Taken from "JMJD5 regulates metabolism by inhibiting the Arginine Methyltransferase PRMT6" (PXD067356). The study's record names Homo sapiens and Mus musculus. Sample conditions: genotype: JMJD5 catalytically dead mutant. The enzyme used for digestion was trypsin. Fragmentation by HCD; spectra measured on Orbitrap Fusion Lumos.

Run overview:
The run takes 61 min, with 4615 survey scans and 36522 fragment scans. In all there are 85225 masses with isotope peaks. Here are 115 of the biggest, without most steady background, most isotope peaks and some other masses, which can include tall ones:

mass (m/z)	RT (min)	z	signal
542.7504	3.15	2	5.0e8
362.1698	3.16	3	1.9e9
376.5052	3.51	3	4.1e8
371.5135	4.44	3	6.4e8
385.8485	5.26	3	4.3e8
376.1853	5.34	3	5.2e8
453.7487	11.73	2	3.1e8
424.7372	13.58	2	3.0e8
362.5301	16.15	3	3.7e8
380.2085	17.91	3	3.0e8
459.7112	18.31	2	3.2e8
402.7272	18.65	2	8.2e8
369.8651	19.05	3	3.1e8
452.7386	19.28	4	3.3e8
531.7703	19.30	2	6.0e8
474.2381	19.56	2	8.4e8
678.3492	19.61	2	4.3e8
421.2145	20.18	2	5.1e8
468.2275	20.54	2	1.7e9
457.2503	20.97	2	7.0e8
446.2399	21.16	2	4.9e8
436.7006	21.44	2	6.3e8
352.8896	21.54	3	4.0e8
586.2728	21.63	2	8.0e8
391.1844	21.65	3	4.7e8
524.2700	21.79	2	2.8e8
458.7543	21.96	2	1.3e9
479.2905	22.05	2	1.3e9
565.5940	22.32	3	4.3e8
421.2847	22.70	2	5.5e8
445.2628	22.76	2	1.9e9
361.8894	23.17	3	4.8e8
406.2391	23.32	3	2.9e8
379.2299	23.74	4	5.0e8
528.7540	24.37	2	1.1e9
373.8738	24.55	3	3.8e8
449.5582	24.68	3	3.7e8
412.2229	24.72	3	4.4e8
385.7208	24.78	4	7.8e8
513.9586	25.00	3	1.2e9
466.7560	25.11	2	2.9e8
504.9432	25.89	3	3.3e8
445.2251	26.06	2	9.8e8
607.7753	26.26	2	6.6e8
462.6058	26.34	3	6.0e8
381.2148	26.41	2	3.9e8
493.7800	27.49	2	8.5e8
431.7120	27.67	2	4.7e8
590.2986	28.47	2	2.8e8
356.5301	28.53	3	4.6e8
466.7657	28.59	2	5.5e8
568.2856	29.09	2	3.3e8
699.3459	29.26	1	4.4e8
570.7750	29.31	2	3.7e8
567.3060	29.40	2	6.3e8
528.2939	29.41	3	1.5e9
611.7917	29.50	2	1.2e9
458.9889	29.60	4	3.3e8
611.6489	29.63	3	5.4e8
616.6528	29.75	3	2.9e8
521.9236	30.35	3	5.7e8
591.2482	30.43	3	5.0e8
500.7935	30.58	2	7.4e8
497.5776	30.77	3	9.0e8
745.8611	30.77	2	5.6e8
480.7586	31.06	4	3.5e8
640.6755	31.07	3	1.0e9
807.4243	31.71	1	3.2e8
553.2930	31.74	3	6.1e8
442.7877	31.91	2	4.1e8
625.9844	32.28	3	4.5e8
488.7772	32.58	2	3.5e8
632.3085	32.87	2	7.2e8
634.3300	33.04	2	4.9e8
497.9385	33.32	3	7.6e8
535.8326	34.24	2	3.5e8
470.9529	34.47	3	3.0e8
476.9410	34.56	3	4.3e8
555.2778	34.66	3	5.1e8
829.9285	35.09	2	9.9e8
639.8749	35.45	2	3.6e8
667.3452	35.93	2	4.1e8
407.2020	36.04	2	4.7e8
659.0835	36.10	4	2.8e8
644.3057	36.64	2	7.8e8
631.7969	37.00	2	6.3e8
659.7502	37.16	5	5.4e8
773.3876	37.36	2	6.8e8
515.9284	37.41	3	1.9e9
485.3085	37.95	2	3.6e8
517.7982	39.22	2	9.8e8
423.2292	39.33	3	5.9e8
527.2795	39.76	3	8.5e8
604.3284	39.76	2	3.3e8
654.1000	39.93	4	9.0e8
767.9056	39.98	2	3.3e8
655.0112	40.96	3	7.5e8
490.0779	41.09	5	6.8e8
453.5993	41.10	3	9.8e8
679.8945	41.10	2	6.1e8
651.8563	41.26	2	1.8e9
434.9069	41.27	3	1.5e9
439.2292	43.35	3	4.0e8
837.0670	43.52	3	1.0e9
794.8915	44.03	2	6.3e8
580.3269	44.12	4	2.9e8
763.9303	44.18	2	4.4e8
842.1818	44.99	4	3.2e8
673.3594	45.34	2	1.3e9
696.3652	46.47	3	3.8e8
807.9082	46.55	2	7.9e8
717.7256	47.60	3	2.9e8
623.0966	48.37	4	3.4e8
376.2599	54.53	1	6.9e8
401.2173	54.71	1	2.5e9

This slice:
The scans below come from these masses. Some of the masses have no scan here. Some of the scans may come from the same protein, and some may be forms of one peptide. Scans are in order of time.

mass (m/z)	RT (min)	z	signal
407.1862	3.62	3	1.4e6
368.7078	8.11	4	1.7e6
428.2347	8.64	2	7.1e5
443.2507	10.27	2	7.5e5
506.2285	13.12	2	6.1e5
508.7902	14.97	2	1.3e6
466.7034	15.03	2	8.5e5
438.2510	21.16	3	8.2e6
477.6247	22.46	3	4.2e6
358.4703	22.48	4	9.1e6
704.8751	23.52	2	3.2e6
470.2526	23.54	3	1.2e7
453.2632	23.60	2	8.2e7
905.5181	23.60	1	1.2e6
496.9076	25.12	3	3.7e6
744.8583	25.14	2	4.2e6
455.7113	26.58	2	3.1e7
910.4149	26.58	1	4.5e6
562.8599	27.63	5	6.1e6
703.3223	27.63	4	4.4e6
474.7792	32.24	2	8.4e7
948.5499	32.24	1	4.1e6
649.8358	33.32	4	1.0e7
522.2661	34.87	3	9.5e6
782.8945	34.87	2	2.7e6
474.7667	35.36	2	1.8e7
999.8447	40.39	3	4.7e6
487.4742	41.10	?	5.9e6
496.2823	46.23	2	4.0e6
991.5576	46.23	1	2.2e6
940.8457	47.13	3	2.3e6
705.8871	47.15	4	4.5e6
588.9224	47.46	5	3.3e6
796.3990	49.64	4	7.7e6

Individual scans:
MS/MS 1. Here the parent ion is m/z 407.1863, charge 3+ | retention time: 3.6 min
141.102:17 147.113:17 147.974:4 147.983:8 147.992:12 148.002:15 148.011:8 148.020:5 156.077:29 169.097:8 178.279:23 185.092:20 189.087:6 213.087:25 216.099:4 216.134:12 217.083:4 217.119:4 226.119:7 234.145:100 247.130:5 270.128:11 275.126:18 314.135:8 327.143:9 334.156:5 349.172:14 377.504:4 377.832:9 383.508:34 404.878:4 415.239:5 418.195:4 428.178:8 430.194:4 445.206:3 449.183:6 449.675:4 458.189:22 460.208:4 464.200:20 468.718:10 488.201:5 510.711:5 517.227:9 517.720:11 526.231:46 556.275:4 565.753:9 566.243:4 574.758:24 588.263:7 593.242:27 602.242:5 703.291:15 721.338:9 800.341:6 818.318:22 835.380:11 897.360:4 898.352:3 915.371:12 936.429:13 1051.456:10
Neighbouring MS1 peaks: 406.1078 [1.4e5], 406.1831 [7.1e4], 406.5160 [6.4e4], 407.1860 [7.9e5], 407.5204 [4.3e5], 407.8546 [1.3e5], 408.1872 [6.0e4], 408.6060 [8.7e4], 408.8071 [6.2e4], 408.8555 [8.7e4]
Proposed peptide: APDTNKEDDSK
Confidence: 99%
Matched peaks:
- 141.10: a2
- 147.11: y1
- 169.10: b2
- 185.09: internal-PD-CO
- 189.09: internal-DT-CO
- 213.09: internal-PD
- 216.10: internal-TN
- 216.13: y2-H2O
- 217.08: internal-DT
- 217.12: y2-NH3
- 234.15: y2
- 314.14: internal-PDT
- 349.17: y3
- 383.51: y10+++
- 418.20: y7++
- 428.18: internal-PDTN
- 460.21: y8-NH3++
- 464.20: y4
- 468.72: y8++
- 488.20: internal-KEDD
- 517.23: y9-H2O++
- 517.72: y9-NH3++
- 526.23: y9++
- 556.28: internal-PDTNK
- 565.75: y10-H2O++
- 566.24: y10-NH3++
- 574.76: y10++
- 593.24: y5
- 721.34: y6
- 835.38: y7
- 936.43: y8
- 1051.46: y9

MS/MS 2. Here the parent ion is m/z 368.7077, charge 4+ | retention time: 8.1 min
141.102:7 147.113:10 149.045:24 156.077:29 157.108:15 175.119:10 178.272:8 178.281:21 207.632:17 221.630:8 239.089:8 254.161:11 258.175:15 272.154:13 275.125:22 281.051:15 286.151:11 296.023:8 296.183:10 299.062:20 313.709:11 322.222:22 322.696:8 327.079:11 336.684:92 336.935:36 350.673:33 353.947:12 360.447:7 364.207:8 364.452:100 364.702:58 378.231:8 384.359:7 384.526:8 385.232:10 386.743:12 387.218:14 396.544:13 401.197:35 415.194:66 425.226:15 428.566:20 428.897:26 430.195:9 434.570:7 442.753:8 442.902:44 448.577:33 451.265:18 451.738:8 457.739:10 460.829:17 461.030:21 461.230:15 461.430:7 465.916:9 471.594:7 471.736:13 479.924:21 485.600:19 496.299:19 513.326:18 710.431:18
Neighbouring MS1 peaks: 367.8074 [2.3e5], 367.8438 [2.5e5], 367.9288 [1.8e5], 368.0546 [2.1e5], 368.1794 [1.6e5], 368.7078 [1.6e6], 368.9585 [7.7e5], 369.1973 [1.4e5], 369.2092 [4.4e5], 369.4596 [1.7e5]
Proposed peptide: no peptide assigned

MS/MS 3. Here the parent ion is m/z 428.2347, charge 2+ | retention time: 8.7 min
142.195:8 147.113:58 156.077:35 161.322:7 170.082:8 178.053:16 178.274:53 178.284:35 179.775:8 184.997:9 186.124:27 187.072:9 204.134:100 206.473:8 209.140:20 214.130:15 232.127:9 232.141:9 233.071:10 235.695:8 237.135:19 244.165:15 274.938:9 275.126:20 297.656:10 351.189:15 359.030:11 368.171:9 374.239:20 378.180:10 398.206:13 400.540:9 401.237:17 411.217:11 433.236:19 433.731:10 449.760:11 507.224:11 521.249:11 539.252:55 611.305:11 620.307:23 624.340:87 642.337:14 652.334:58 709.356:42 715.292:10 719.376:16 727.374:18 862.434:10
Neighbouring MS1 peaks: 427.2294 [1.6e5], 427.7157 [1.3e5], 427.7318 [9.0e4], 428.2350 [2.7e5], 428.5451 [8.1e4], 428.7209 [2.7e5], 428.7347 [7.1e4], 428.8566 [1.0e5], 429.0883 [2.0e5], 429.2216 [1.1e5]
Proposed peptide: GRHMGIGK
Confidence: 99%
Matched peaks:
- 147.11: y1
- 186.12: y2-H2O
- 204.13: y2
- 214.13: b2
- 351.19: b3
- 374.24: y4
- 539.25: b5
- 624.34: a6
- 642.34: y6
- 652.33: b6
- 709.36: b7

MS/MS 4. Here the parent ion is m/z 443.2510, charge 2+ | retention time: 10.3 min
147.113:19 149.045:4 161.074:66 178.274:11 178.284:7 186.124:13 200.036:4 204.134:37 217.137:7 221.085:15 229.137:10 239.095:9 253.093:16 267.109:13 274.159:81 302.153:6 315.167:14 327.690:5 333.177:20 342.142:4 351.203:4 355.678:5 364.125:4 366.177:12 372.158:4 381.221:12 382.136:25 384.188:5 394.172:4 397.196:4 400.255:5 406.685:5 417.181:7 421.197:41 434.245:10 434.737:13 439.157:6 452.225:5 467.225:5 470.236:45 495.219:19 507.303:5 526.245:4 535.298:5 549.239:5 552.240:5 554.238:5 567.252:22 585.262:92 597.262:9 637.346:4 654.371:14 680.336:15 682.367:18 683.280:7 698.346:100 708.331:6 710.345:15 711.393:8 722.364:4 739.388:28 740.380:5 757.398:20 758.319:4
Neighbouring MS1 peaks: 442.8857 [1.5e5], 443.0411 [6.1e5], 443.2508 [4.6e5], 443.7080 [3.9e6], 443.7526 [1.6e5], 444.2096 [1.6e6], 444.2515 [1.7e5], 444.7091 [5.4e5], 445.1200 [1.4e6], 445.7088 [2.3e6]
Proposed peptide: KRSYFGK
Confidence: 95%
Matched peaks:
- 147.11: y1
- 186.12: y2-H2O
- 204.13: y2
- 333.18: b5-NH3++
- 351.20: y3
- 434.25: p-H2O++
- 434.74: p-NH3++
- 507.30: a4
- 535.30: b4
- 654.37: a5
- 682.37: b5
- 711.39: a6
- 722.36: b6-NH3
- 739.39: b6
- 757.40: y6

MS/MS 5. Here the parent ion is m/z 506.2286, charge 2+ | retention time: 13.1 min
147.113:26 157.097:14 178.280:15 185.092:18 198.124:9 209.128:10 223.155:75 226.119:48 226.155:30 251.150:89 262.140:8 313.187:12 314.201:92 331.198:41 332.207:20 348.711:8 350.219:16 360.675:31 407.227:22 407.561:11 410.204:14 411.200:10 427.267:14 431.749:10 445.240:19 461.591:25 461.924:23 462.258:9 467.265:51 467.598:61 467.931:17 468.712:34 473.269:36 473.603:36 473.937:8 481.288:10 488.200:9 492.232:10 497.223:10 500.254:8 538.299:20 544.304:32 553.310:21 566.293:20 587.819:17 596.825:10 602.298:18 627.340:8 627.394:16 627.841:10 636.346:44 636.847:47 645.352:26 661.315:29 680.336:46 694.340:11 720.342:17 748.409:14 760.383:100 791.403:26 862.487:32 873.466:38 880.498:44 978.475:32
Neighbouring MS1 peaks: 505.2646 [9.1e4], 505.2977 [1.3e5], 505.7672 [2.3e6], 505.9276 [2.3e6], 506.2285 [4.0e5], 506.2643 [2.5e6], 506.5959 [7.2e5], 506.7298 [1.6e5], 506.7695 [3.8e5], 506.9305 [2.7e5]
Proposed peptide: [Gln->pyro-Glu]-QSHRIDTDG
Confidence: 90%
Matched peaks:
- 360.68: b6++
- 411.20: b7++
- 468.71: b8++
- 492.23: b4
- 497.22: p-H2O++
- 720.34: b6
Likely also present: HLVTDNPSK/2 at m/z 505.77, with y1 147.11, b2 251.15, y3 331.20, b3 350.22, y4 445.24, b5 566.29, y6 661.32, b6 680.34, y7 760.38, y8 873.47

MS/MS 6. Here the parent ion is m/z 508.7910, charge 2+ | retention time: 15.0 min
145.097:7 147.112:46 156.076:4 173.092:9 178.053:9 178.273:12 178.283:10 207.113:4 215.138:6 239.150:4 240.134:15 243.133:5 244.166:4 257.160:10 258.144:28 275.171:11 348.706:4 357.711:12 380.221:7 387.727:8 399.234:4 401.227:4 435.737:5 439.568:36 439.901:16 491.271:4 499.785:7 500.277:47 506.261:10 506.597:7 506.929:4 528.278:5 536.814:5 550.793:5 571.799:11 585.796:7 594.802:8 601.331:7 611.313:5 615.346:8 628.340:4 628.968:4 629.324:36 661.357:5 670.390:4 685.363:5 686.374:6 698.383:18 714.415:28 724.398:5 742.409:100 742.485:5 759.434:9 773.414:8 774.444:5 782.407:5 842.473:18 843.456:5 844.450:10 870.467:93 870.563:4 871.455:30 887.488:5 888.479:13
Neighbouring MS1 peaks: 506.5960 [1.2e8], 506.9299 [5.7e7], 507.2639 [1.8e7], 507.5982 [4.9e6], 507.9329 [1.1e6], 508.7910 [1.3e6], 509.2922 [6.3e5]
Proposed peptide: LERETLQK
Confidence: 99%
Matched peaks:
- 147.11: y1
- 215.14: a2
- 243.13: b2
- 257.16: y2-H2O
- 258.14: y2-NH3
- 275.17: y2
- 387.73: y6++
- 399.23: b3
- 435.74: b7++
- 499.79: p-H2O++
- 500.28: p-NH3++
- 528.28: b4
- 601.33: a5
- 611.31: b5-H2O
- 629.32: b5
- 714.42: a6
- 724.40: b6-H2O
- 742.41: b6
- 774.44: y6
- 842.47: a7
- 870.47: b7

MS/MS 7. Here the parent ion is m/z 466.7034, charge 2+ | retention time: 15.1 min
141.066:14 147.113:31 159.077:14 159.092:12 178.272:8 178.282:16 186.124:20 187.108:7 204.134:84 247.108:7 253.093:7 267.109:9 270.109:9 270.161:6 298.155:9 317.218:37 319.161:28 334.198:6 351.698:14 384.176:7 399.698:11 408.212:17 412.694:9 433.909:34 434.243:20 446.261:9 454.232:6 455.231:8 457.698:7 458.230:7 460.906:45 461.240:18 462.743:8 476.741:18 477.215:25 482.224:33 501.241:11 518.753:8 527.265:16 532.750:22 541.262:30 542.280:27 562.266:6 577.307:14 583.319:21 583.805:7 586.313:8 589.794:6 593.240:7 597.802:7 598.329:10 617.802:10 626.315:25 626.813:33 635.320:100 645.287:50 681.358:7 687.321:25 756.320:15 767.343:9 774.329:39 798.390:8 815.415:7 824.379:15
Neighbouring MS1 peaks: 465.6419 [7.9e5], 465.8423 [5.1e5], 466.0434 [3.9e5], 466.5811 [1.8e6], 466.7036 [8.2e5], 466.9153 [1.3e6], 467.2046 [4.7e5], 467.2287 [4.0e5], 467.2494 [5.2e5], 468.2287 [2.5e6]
Proposed peptide: GTEYYDGK
Confidence: 99%
Matched peaks:
- 141.07: b2-H2O
- 147.11: y1
- 159.08: b2
- 186.12: y2-H2O
- 187.11: y2-NH3
- 204.13: y2
- 270.11: b3-H2O
- 319.16: y3
- 457.70: p-H2O++
- 482.22: y4
- 645.29: y5
- 756.32: y6-H2O
- 774.33: y6
Likely also present: KWQRTDHELGK/3 at m/z 466.58, with y3 317.22, y4 446.26, y5 583.32, b6 815.42

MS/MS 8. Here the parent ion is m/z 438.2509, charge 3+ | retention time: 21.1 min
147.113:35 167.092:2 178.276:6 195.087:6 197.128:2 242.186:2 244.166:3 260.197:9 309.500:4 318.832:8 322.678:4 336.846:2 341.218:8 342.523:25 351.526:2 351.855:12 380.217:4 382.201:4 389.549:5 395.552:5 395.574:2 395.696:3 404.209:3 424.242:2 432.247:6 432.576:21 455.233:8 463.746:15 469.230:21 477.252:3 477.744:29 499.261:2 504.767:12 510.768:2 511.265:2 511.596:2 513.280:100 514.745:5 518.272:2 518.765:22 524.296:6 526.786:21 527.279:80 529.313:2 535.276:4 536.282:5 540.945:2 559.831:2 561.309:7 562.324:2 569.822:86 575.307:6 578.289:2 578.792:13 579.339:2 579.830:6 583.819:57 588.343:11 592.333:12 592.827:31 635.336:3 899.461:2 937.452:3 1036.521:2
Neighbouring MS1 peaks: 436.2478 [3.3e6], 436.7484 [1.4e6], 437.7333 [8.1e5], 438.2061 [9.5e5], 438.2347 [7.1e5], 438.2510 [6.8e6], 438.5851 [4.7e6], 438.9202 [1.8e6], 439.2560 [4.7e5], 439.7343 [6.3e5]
Proposed peptide: HGHRRYFVLK
Confidence: 99%
Matched peaks:
- 147.11: y1
- 167.09: a2
- 195.09: b2
- 242.19: y2-H2O
- 260.20: y2
- 322.68: b5++
- 395.70: b6-NH3++
- 404.21: b6++
- 432.25: p-H2O+++
- 432.58: p-NH3+++
- 469.23: b7-NH3++
- 477.74: b7++
- 518.27: b8-H2O++
- 518.77: b8-NH3++
- 527.28: b8++
- 559.83: y8++
- 575.31: b9-NH3++
- 579.83: y9-NH3++
- 583.82: b9++
- 588.34: y9++
- 937.45: b7-NH3
- 1036.52: b8-NH3

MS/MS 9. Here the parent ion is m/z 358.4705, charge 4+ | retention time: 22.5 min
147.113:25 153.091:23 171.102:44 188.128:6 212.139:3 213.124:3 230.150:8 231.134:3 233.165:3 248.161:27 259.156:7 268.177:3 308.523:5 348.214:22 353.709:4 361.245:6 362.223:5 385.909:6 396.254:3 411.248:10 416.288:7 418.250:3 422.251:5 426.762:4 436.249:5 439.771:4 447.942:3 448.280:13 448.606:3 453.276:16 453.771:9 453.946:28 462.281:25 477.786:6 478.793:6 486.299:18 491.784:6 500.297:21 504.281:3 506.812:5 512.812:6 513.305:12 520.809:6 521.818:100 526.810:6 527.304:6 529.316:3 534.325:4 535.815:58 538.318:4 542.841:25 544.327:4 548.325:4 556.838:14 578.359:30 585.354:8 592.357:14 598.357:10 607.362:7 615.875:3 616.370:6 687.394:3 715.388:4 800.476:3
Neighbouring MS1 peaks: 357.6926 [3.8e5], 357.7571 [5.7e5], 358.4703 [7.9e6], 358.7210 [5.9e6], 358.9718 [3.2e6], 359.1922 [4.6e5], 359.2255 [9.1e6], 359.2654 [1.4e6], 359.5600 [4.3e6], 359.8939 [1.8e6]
Proposed peptide: AKRPNRLSFITK
Confidence: 99%
Matched peaks:
- 147.11: y1
- 230.15: y2-H2O
- 231.13: y2-NH3
- 248.16: y2
- 308.52: b8+++
- 353.71: b6-NH3++
- 361.25: y3
- 362.22: b6++
- 411.25: y10+++
- 453.28: b8-H2O++
- 453.77: b8-NH3++
- 453.95: y11+++
- 462.28: b8++
- 526.81: b9-H2O++
- 527.30: b9-NH3++
- 529.32: y9-H2O++
- 535.82: b9++
- 538.32: y9++
- 592.36: b10++
- 607.36: y10-H2O++
- 616.37: y10++
- 715.39: internal-PNRLSF

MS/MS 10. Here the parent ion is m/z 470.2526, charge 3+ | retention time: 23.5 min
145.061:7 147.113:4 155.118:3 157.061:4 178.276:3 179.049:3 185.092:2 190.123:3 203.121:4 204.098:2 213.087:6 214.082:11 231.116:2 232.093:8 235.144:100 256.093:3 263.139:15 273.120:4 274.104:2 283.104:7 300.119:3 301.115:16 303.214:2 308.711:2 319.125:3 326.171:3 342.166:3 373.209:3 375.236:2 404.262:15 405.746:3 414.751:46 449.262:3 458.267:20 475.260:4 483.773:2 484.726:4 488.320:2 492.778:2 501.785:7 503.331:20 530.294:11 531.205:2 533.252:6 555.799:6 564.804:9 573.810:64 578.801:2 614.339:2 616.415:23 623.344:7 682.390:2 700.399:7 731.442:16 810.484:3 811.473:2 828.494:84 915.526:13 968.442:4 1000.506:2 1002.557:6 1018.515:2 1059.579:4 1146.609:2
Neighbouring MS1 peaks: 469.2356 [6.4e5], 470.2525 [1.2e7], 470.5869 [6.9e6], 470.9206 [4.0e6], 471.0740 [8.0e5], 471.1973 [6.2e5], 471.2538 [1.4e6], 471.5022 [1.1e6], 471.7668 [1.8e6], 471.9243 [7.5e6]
Proposed peptide: YVSGSSPDLVTRK
Confidence: 99%
Matched peaks:
- 145.06: internal-SG
- 147.11: y1
- 185.09: internal-SP
- 213.09: internal-PD
- 214.08: internal-SGS-H2O
- 232.09: internal-SGS
- 235.14: a2
- 263.14: b2
- 300.12: internal-SPD
- 303.21: y2
- 308.71: y5++
- 319.13: internal-SGSS
- 326.17: internal-PDL
- 404.26: y3
- 405.75: y7-H2O++
- 414.75: y7++
- 449.26: y8-H2O++
- 458.27: y8++
- 492.78: y9-H2O++
- 501.79: y9++
- 503.33: y4
- 530.29: y10++
- 564.80: y11-H2O++
- 573.81: y11++
- 614.34: y12-H2O++
- 616.42: y5
- 623.34: y12++
- 682.39: internal-PDLVTR
- 731.44: y6
- 810.48: y7-H2O
- 811.47: y7-NH3
- 828.49: y7
- 915.53: y8
- 1002.56: y9
- 1059.58: y10
- 1146.61: y11

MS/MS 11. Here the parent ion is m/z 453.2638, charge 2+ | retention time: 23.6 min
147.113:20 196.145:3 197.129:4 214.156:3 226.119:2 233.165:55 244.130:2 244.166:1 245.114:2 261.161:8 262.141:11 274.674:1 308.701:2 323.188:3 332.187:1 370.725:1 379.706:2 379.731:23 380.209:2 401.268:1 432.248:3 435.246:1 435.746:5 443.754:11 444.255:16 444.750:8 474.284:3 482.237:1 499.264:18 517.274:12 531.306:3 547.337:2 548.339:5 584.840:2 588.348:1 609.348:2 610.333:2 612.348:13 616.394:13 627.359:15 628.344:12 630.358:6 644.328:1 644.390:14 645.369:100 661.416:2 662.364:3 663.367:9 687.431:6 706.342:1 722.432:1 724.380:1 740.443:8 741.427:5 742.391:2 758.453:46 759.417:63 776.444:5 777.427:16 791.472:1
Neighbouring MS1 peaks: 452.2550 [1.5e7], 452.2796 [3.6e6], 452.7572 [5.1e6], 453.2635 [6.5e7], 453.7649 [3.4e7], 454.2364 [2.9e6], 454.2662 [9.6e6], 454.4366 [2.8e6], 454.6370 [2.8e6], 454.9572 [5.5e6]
Proposed peptide: FLGRGLDK
Confidence: 99%
Matched peaks:
- 147.11: y1
- 233.17: a2
- 244.13: y2-H2O
- 245.11: y2-NH3
- 261.16: b2
- 262.14: y2
- 323.19: y6++
- 370.73: y7-H2O++
- 379.73: y7++
- 380.21: b7++
- 432.25: y4
- 444.26: p-H2O++
- 444.75: p-NH3++
- 474.28: b4
- 531.31: b5
- 588.35: y5
- 616.39: a6
- 627.36: b6-NH3
- 628.34: y6-NH3
- 644.39: b6
- 645.37: y6
- 740.44: y7-H2O
- 741.43: y7-NH3
- 742.39: b7-NH3
- 758.45: y7
- 759.42: b7

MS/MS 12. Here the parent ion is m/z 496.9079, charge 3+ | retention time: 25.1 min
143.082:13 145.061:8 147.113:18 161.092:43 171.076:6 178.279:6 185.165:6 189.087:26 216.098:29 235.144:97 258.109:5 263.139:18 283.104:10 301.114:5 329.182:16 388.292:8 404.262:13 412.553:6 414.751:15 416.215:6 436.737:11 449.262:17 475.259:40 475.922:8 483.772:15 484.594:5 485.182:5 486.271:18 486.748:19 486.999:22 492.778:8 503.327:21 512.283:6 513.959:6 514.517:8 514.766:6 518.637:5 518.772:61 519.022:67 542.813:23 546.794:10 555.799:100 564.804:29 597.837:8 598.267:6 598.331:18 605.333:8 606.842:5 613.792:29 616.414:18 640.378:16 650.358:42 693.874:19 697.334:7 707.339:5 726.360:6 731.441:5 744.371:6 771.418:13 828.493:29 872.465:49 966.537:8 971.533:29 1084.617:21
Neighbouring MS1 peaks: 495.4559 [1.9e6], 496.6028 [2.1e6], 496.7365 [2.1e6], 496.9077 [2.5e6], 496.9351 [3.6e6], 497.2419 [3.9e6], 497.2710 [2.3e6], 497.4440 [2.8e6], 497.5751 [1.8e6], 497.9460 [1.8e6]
Relative to scan 10, the neutral mass is about 79.97 Da heavier. The peaks in common include that scan's b2, y1, y3, y4, y5, y6, y7 and y7++. Moved by the same mass, divided by the ion's charge: that scan's y11++ to 613.79.
Proposed peptide: YVSGSS[Phospho]PDLVTRK
Confidence: 95%
Matched peaks:
- 147.11: y1
- 235.14: a2
- 263.14: b2
- 404.26: y3
- 414.75: y7++
- 449.26: y8-H3PO4++
- 492.78: y9-H3PO4++
- 503.33: y4
- 564.80: y11-H3PO4++
- 613.79: y11++
- 616.41: y5
- 731.44: y6
- 828.49: y7

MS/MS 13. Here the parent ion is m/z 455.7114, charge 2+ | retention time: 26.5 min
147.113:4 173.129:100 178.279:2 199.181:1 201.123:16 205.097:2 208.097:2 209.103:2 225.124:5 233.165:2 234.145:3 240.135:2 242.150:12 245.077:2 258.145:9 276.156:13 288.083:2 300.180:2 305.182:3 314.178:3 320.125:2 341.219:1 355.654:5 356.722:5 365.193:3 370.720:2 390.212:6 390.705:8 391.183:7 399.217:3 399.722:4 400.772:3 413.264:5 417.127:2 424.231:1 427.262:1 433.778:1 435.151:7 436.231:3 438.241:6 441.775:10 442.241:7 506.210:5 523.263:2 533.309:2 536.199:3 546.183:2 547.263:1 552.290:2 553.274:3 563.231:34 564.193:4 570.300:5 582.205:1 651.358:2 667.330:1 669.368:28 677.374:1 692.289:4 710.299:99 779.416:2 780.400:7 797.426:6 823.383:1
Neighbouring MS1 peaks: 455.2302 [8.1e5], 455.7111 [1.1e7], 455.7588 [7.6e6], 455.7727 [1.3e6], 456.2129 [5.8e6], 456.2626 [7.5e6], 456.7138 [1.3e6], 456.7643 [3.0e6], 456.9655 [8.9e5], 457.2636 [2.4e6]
Proposed peptide: SLFGDDEK
Confidence: 99%
Matched peaks:
- 147.11: y1
- 173.13: a2
- 201.12: b2
- 205.10: internal-FG
- 245.08: internal-DE
- 258.15: y2-H2O
- 276.16: y2
- 288.08: internal-GDD
- 320.13: internal-FGD
- 355.65: y6++
- 391.18: y3
- 417.13: internal-GDDE
- 435.15: internal-FGDD
- 506.21: y4
- 563.23: y5
- 692.29: y6-H2O
- 710.30: y6
- 823.38: y7

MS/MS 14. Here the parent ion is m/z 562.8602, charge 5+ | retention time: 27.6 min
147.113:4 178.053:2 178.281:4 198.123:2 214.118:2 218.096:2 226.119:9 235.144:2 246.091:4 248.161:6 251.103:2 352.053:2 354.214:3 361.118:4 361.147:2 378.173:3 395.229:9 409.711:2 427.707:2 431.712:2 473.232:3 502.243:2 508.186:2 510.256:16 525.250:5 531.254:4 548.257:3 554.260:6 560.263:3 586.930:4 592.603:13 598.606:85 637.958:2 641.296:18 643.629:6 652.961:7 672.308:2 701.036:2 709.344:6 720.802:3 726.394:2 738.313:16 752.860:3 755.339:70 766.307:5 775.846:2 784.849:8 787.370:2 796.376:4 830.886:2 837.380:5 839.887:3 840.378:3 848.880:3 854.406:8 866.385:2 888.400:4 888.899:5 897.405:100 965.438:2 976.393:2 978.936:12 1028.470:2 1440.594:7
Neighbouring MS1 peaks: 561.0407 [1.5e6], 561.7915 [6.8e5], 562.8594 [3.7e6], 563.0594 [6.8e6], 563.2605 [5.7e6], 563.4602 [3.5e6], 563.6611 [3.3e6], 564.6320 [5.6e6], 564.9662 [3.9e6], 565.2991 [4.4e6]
Proposed peptide: PQKPTHEQREADSSSDYVNMDFTK
Confidence: 99%
Matched peaks:
- 147.11: y1
- 198.12: a2
- 214.12: internal-VN
- 218.10: internal-NM-CO
- 226.12: b2
- 246.09: internal-NM
- 248.16: y2
- 354.21: b3
- 361.12: internal-NMD
- 378.17: y6++
- 395.23: y3
- 409.71: b7++
- 427.71: y7++
- 473.23: b12+++
- 502.24: b13+++
- 508.19: internal-NMDF
- 510.26: y4
- 531.25: b14+++
- 560.26: b15+++
- 598.61: b16+++
- 641.30: y5
- 652.96: b17+++
- 709.34: b12++
- 738.31: y6-NH3
- 752.86: b13++
- 755.34: y6
- 787.37: b14-H2O++
- 796.38: b14++
- 830.89: b15-H2O++
- 837.38: y7-NH3
- 839.89: b15++
- 854.41: y7
- 888.40: b16-H2O++
- 888.90: b16-NH3++
- 897.41: b16++
- 978.94: b17++
- 1028.47: b18++

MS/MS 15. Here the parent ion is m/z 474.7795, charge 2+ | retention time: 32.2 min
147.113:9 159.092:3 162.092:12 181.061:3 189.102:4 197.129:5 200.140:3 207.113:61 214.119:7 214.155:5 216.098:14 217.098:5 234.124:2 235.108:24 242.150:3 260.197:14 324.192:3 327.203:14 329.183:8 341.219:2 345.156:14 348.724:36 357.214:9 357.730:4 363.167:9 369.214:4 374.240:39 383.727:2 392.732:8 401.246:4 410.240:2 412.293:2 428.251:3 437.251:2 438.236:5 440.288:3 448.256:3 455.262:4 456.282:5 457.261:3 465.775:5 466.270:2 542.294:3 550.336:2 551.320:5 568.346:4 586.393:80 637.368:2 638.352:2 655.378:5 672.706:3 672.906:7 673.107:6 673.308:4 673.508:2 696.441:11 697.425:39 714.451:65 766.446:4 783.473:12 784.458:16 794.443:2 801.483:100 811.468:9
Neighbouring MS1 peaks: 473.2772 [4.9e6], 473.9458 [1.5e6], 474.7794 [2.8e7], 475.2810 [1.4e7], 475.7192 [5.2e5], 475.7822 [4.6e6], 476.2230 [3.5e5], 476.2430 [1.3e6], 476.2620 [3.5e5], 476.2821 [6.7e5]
Proposed peptide: FSQIVNLK
Confidence: 99%
Matched peaks:
- 147.11: y1
- 207.11: a2
- 214.12: internal-VN
- 214.16: internal-QI-CO
- 216.10: internal-SQ
- 217.10: b2-H2O
- 235.11: b2
- 242.15: internal-QI
- 260.20: y2
- 327.20: internal-IVN
- 329.18: internal-SQI
- 341.22: internal-QIV
- 345.16: b3-H2O
- 357.21: y3-NH3
- 357.73: y6++
- 363.17: b3
- 374.24: y3
- 392.73: y7-NH3++
- 401.25: y7++
- 428.25: internal-SQIV
- 440.29: internal-IVNL
- 455.26: internal-QIVN
- 456.28: y4-NH3
- 465.78: p-H2O++
- 466.27: p-NH3++
- 586.39: y5
- 697.43: y6-NH3
- 714.45: y6
- 783.47: y7-H2O
- 784.46: y7-NH3
- 801.48: y7

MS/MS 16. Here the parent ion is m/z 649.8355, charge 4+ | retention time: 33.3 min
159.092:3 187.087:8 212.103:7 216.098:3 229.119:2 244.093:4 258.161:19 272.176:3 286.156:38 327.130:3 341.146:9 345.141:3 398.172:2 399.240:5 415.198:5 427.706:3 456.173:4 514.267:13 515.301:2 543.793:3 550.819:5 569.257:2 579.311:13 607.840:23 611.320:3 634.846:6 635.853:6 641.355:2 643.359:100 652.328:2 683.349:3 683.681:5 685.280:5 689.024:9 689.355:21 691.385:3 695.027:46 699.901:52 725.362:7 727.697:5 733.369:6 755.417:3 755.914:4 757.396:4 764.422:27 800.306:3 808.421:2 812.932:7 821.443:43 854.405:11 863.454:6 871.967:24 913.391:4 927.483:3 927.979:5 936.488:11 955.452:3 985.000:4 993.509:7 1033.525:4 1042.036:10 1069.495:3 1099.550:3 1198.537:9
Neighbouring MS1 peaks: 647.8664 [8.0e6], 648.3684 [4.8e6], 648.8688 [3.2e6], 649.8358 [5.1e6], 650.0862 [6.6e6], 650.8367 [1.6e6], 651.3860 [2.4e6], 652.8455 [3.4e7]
Proposed peptide: VWLDPNETNEIANANSRQQIRK
Confidence: 99%
Matched peaks:
- 159.09: Imm-W
- 212.10: internal-PN
- 216.10: internal-TN
- 229.12: internal-LD
- 244.09: internal-NE
- 258.16: a2
- 286.16: b2
- 327.13: internal-DPN
- 341.15: internal-PNE
- 345.14: internal-NET
- 399.24: b3
- 415.20: internal-WLD
- 456.17: internal-DPNE
- 514.27: b4
- 515.30: y8++
- 550.82: y9++
- 607.84: y10++
- 611.32: b5
- 634.85: y11-NH3++
- 643.36: y11++
- 685.28: internal-PNETNE
- 691.39: y12-NH3++
- 695.03: y18+++
- 699.90: y12++
- 725.36: b6
- 733.37: y19+++
- 755.42: y13-H2O++
- 755.91: y13-NH3++
- 764.42: y13++
- 812.93: y14-NH3++
- 821.44: y14++
- 854.41: b7
- 863.45: y15-NH3++
- 871.97: y15++
- 927.48: y16-H2O++
- 927.98: y16-NH3++
- 936.49: y16++
- 955.45: b8
- 985.00: y17-NH3++
- 993.51: y17++
- 1033.53: y18-NH3++
- 1042.04: y18++
- 1069.50: b9
- 1099.55: y19++
- 1198.54: b10

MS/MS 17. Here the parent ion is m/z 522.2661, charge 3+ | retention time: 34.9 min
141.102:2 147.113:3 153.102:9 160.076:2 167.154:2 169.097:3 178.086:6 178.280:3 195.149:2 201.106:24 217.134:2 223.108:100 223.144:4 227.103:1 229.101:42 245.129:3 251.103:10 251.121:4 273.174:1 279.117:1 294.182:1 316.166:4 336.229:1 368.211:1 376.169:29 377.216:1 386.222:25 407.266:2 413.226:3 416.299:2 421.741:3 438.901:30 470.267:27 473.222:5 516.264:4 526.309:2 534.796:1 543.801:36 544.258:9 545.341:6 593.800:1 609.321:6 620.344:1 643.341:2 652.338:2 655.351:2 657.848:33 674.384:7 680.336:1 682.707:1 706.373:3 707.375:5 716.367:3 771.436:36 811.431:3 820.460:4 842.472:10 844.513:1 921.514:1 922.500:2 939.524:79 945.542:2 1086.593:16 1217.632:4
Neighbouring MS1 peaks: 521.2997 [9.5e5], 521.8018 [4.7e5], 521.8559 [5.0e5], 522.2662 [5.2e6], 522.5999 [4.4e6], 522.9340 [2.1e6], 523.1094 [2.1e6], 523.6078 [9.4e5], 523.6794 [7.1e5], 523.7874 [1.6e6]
Proposed peptide: SYPMFPAPEERIK
Confidence: 99%
Matched peaks:
- 141.10: internal-PA-CO
- 147.11: y1
- 169.10: internal-PA
- 201.11: internal-PM-CO
- 217.13: internal-FP-CO
- 223.11: a2
- 227.10: internal-PE
- 229.10: internal-PM
- 245.13: internal-FP
- 251.10: b2
- 251.12: internal-MF-CO
- 273.17: y4++
- 279.12: internal-MF
- 316.17: internal-FPA
- 376.17: internal-PMF
- 377.22: y6-H2O++
- 386.22: y6++
- 413.23: y7-NH3++
- 416.30: y3
- 421.74: y7++
- 438.90: y11+++
- 470.27: y8++
- 473.22: internal-PMFP
- 516.26: p-H2O+++
- 534.80: y9-H2O++
- 543.80: y9++
- 544.26: internal-PMFPA
- 545.34: y4
- 609.32: y10++
- 657.85: y11++
- 674.38: y5
- 680.34: internal-PAPEER
- 771.44: y6
- 842.47: y7
- 921.51: y8-H2O
- 922.50: y8-NH3
- 939.52: y8
- 1086.59: y9
- 1217.63: y10

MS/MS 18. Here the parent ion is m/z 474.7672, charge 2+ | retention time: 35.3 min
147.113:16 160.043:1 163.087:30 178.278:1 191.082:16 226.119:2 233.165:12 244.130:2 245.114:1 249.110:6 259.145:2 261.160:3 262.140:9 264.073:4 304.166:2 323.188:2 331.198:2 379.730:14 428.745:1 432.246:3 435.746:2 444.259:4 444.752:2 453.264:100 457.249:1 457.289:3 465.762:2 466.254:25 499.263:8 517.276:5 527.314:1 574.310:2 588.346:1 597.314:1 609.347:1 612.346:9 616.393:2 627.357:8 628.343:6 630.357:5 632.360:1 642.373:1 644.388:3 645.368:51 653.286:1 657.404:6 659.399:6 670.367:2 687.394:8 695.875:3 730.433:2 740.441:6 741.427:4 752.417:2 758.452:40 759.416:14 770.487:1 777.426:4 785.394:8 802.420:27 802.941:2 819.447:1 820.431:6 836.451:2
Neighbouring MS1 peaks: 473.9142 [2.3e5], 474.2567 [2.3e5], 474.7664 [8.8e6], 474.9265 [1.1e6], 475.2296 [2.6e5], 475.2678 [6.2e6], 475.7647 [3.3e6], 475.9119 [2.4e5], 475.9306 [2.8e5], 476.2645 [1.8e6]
Relative to scan 11, the neutral mass is about 43.01 Da heavier. Recurring here: scan 11's y1, y2, y4, y5, y6, y6++, y7 and y7++. Shifted by that mass: that scan's b2 to 304.17, b5 to 574.31, b6 to 687.39, b7 to 802.42.
Proposed peptide: [Carbamyl]-FLGRGLDK
Confidence: 85%
Matched peaks:
- 147.11: y1
- 163.09: a1
- 191.08: b1
- 244.13: y2-H2O
- 245.11: y2-NH3
- 259.15: b4++
- 262.14: y2
- 304.17: b2
- 323.19: y6++
- 379.73: y7++
- 432.25: y4
- 465.76: p-H2O++
- 466.25: p-NH3++
- 574.31: b5
- 588.35: y5
- 627.36: y6-H2O
- 628.34: y6-NH3
- 645.37: y6
- 659.40: a6
- 670.37: b6-NH3
- 687.39: b6
- 740.44: y7-H2O
- 741.43: y7-NH3
- 758.45: y7
- 785.39: b7-NH3
- 802.42: b7

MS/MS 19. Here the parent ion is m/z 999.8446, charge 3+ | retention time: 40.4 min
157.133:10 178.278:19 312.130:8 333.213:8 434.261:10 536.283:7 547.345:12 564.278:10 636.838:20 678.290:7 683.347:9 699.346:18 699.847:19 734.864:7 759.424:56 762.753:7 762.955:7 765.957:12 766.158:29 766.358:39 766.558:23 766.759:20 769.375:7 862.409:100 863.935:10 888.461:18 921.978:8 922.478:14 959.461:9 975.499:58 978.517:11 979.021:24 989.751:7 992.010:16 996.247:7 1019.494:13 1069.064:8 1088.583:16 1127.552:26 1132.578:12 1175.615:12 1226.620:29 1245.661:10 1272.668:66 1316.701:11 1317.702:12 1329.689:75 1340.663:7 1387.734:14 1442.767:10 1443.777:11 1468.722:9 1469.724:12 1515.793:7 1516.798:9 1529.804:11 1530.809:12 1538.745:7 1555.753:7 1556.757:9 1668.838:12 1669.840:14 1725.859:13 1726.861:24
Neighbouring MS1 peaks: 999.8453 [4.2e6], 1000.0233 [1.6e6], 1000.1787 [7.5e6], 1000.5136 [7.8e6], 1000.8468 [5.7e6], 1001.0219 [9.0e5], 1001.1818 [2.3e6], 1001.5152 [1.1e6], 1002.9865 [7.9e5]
Proposed peptide: AISMSRTDPPAVNGASLGPSISEPDLTSVK
Confidence: 99%
Matched peaks:
- 157.13: a2
- 333.21: y3
- 434.26: y4
- 536.28: y10-NH3++
- 547.35: y5
- 564.28: b11++
- 636.84: y12++
- 699.35: b14++
- 699.85: b14++ isotope
- 734.86: b15++
- 759.42: y7
- 769.38: b16-H2O++
- 862.41: b8
- 888.46: y8
- 959.46: b9
- 975.50: y9
- 1088.58: y10
- 1127.55: b11
- 1175.62: y11
- 1226.62: b12
- 1272.67: y12
- 1329.69: y13
- 1340.66: b13
- 1442.77: y14
- 1443.78: y14 isotope
- 1468.72: b15
- 1469.72: b15 isotope
- 1529.80: y15
- 1530.81: y15 isotope
- 1555.75: b16
- 1556.76: b16 isotope
- 1668.84: b17
- 1669.84: b17 isotope
- 1725.86: b18
- 1726.86: b18 isotope

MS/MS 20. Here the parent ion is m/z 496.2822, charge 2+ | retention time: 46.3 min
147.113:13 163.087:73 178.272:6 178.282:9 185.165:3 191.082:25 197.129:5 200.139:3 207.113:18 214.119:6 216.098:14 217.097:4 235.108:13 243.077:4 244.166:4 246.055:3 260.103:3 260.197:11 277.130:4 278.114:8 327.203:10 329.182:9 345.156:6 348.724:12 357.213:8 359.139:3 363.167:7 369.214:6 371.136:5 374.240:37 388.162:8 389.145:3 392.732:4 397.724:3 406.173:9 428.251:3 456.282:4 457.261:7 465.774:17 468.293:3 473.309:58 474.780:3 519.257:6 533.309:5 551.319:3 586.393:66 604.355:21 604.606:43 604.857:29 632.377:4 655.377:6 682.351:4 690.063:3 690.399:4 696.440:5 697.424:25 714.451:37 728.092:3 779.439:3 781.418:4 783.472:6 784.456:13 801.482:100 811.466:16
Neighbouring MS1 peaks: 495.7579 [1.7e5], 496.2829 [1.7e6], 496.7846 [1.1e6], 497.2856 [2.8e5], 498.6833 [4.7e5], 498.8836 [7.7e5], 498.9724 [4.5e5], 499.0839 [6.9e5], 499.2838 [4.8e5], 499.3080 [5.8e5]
Relative to scan 15, this peptide measures about 43.01 Da heavier. Shared peaks include that scan's y1, y2, y3, y5, y6 and y7. Moved by the same mass: scan 15's b2 to 278.11, b3 to 406.17.
Proposed peptide: [Carbamyl]-FSQIVNLK
Confidence: 85%
Matched peaks:
- 147.11: y1
- 163.09: a1
- 191.08: b1
- 214.12: internal-VN
- 216.10: internal-SQ
- 260.10: b2-H2O
- 260.20: y2
- 278.11: b2
- 327.20: internal-IVN
- 329.18: internal-SQI
- 357.21: y3-NH3
- 374.24: y3
- 388.16: b3-H2O
- 389.15: b3-NH3
- 392.73: y7-NH3++
- 406.17: b3
- 428.25: internal-SQIV
- 456.28: y4-NH3
- 473.31: y4
- 519.26: b4
- 586.39: y5
- 697.42: y6-NH3
- 714.45: y6
- 783.47: y7-H2O
- 784.46: y7-NH3
- 801.48: y7

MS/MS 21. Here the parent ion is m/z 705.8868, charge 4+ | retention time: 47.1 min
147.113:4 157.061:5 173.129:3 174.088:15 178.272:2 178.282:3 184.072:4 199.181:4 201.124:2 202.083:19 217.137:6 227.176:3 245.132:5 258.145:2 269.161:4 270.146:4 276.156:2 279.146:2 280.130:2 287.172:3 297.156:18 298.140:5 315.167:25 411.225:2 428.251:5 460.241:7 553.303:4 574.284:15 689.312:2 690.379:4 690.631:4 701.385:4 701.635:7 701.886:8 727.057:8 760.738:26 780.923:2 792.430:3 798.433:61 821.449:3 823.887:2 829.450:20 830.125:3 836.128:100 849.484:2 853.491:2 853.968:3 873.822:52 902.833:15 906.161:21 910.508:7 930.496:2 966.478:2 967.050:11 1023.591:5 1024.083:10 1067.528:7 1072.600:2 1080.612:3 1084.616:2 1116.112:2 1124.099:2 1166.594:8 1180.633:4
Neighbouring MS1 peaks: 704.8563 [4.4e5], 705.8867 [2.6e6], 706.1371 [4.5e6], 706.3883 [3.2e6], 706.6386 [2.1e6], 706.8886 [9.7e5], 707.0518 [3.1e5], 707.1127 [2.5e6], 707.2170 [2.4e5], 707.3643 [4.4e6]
Proposed peptide: NSIILTYRTTPGTLARFLIDNPSEK
Confidence: 99%
Matched peaks:
- 147.11: y1
- 173.13: internal-SI-CO
- 174.09: a2
- 184.07: b2-H2O
- 199.18: internal-II-CO
- 201.12: internal-SI
- 202.08: b2
- 227.18: internal-II
- 258.15: y2-H2O
- 276.16: y2
- 287.17: a3
- 297.16: b3-H2O
- 298.14: b3-NH3
- 315.17: b3
- 411.23: b4-NH3
- 428.25: b4
- 460.24: y4
- 553.30: y15+++
- 574.28: y5
- 689.31: y6
- 701.39: p-H2O++++
- 701.64: p-NH3++++
- 701.89: y12++
- 727.06: y19+++
- 760.74: y20+++
- 780.92: y14++
- 798.43: y21+++
- 829.45: y15++
- 836.13: y22+++
- 873.82: y23+++
- 902.83: y24+++
- 930.50: y17++

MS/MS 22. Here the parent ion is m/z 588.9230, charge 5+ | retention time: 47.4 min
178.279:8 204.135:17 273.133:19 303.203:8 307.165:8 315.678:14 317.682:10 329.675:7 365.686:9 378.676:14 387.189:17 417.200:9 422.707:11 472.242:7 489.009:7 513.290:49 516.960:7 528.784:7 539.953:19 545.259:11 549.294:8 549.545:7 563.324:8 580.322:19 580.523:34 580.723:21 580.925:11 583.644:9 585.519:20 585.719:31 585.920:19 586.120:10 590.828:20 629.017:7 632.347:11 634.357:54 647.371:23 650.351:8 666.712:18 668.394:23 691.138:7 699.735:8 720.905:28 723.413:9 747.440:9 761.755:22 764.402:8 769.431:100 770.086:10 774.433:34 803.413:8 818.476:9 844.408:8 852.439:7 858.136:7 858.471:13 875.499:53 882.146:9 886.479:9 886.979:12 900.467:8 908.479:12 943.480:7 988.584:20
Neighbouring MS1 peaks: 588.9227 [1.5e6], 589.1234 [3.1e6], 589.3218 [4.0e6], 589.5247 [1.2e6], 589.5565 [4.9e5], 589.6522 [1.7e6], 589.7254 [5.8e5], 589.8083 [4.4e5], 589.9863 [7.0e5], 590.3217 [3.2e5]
Proposed peptide: [Carbamyl]-HVHQIDAVLLSHPDPLHLGALPYAVGK
Confidence: 70%
Matched peaks:
- 204.14: y2
- 273.13: b4++
- 303.20: y3
- 317.68: y6++
- 329.68: b5++
- 378.68: b6-NH3++
- 387.19: b6++
- 417.20: b3
- 422.71: b7++
- 472.24: b8++
- 528.78: b9++
- 545.26: b4
- 563.32: y11++
- 585.52: p-NH3^5
- 585.72: p-NH3^5 isotope
- 585.92: p-NH3^5 2nd isotope
- 586.12: p-NH3^5 3rd isotope
- 629.02: y18+++
- 634.36: y6
- 666.71: y19+++
- 668.39: y13++
- 699.74: y20+++
- 723.41: y21+++
- 747.44: y7
- 761.76: y22+++
- 774.43: y15++
- 803.41: b14++
- 818.48: y8
- 844.41: b7
- 858.47: y9-NH3
- 875.50: y9
- 886.48: y17++
- 886.98: y17++ isotope
- 908.48: b16++
- 943.48: b8
- 988.58: y10

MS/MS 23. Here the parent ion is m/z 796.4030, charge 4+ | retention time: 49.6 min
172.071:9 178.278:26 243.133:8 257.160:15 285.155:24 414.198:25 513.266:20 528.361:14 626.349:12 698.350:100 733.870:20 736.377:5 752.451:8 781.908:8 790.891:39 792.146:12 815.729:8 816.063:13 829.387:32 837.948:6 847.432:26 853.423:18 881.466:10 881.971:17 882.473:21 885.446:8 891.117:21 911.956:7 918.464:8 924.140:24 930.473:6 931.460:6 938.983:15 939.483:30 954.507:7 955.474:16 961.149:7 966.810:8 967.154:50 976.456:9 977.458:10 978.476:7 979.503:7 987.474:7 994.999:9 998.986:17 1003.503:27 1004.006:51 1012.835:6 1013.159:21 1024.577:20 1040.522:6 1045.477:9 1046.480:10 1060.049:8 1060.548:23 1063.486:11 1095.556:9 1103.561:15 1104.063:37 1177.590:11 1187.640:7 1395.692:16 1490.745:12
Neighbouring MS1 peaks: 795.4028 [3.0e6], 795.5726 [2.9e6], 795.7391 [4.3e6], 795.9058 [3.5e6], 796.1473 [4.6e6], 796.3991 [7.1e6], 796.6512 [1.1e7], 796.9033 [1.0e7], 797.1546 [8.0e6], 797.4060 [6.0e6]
Proposed peptide: ERPVSEMFSLEDSIIEREMMIRNLEK isolated at M+1
Confidence: 90%
Matched peaks:
- 285.16: b5++
- 698.35: b6
- 829.39: b7
- 837.95: y13++
- 881.47: y14++
- 881.97: y14++ isotope
- 882.47: y14++ 2nd isotope
- 930.47: y15-NH3++
- 938.98: y15++
- 939.48: y15++ isotope
- 976.46: b8
- 977.46: b8 isotope
- 995.00: y16-NH3++
- 1003.50: y16++
- 1004.01: y16++ isotope
- 1045.48: b9-H2O
- 1046.48: b9-H2O isotope
- 1060.05: y17++
- 1060.55: y17++ isotope
- 1063.49: b9
- 1103.56: y18++
- 1104.06: y18++ isotope

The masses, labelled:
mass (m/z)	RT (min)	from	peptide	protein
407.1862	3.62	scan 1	APDTNKEDDSK	IRS4
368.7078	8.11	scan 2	unknown	-
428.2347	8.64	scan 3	GRHMGIGK	RPL19
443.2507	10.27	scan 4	KRSYFGK	IRS4
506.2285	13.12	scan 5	[Gln->pyro-Glu]-QSHRIDTDG	DNAJC11
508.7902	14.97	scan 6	LERETLQK	TRIP4
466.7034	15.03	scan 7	GTEYYDGK	ASCC3
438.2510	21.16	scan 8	HGHRRYFVLK	IRS4
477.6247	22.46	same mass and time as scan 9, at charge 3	AKRPNRLSFITK	IRS4
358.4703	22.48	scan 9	AKRPNRLSFITK	IRS4
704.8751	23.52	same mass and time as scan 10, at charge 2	YVSGSSPDLVTRK	PTPN14
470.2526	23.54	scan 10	YVSGSSPDLVTRK	PTPN14
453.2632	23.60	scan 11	FLGRGLDK	IRS4
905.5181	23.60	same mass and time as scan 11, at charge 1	FLGRGLDK	IRS4
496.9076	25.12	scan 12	YVSGSS[Phospho]PDLVTRK	PTPN14
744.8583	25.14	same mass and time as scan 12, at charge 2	YVSGSS[Phospho]PDLVTRK	PTPN14
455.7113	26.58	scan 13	SLFGDDEK	CPSF2
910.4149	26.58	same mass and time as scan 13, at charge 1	SLFGDDEK	CPSF2
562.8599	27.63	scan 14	PQKPTHEQREADSSSDYVNMDFTK	IRS4
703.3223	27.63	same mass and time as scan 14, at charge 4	PQKPTHEQREADSSSDYVNMDFTK	IRS4
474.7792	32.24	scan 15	FSQIVNLK	CPSF2
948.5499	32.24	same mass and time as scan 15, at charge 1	FSQIVNLK	CPSF2
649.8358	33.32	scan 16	VWLDPNETNEIANANSRQQIRK	RPL19
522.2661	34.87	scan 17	SYPMFPAPEERIK	CPSF2
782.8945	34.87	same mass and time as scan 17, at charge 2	SYPMFPAPEERIK	CPSF2
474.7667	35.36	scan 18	[Carbamyl]-FLGRGLDK	IRS4
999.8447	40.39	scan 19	AISMSRTDPPAVNGASLGPSISEPDLTSVK	PTPN14
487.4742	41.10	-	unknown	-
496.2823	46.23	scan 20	[Carbamyl]-FSQIVNLK	CPSF2
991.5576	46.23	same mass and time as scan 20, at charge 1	[Carbamyl]-FSQIVNLK	CPSF2
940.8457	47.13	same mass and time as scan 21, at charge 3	NSIILTYRTTPGTLARFLIDNPSEK	CPSF2
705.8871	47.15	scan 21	NSIILTYRTTPGTLARFLIDNPSEK	CPSF2
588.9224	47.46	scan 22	[Carbamyl]-HVHQIDAVLLSHPDPLHLGALPYAVGK (uncertain)	CPSF2, if the peptide is right
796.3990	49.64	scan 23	ERPVSEMFSLEDSIIEREMMIRNLEK isolated at M+1	PTPN14

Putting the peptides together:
- Scans 1, 4, 8, 9, 11, 14 and 18: 6 peptides of Insulin receptor substrate 4 (IRS4, O14654). These scans cover residues 90-99, 612-618, 761-771, 836-843, 886-897 and 905-928 of its 1257 residues.
- Scans 3 and 16: 2 peptides of Large ribosomal subunit protein eL19 (RPL19, P84098). These scans cover residues 22-43 and 73-80 of its 196 residues.
- Scans 10, 12, 19 and 23: 3 peptides of Tyrosine-protein phosphatase non-receptor type 14 (PTPN14, Q15678). These scans cover residues 589-601, 788-817 and 827-852 of its 1187 residues.
- Scans 13, 15, 17, 20 and 21: 4 peptides of Cleavage and polyadenylation specificity factor subunit 2 (CPSF2, Q9P2I0). These scans cover residues 131-138, 351-375, 460-472 and 681-688 of its 782 residues. Scan 22 may belong here too.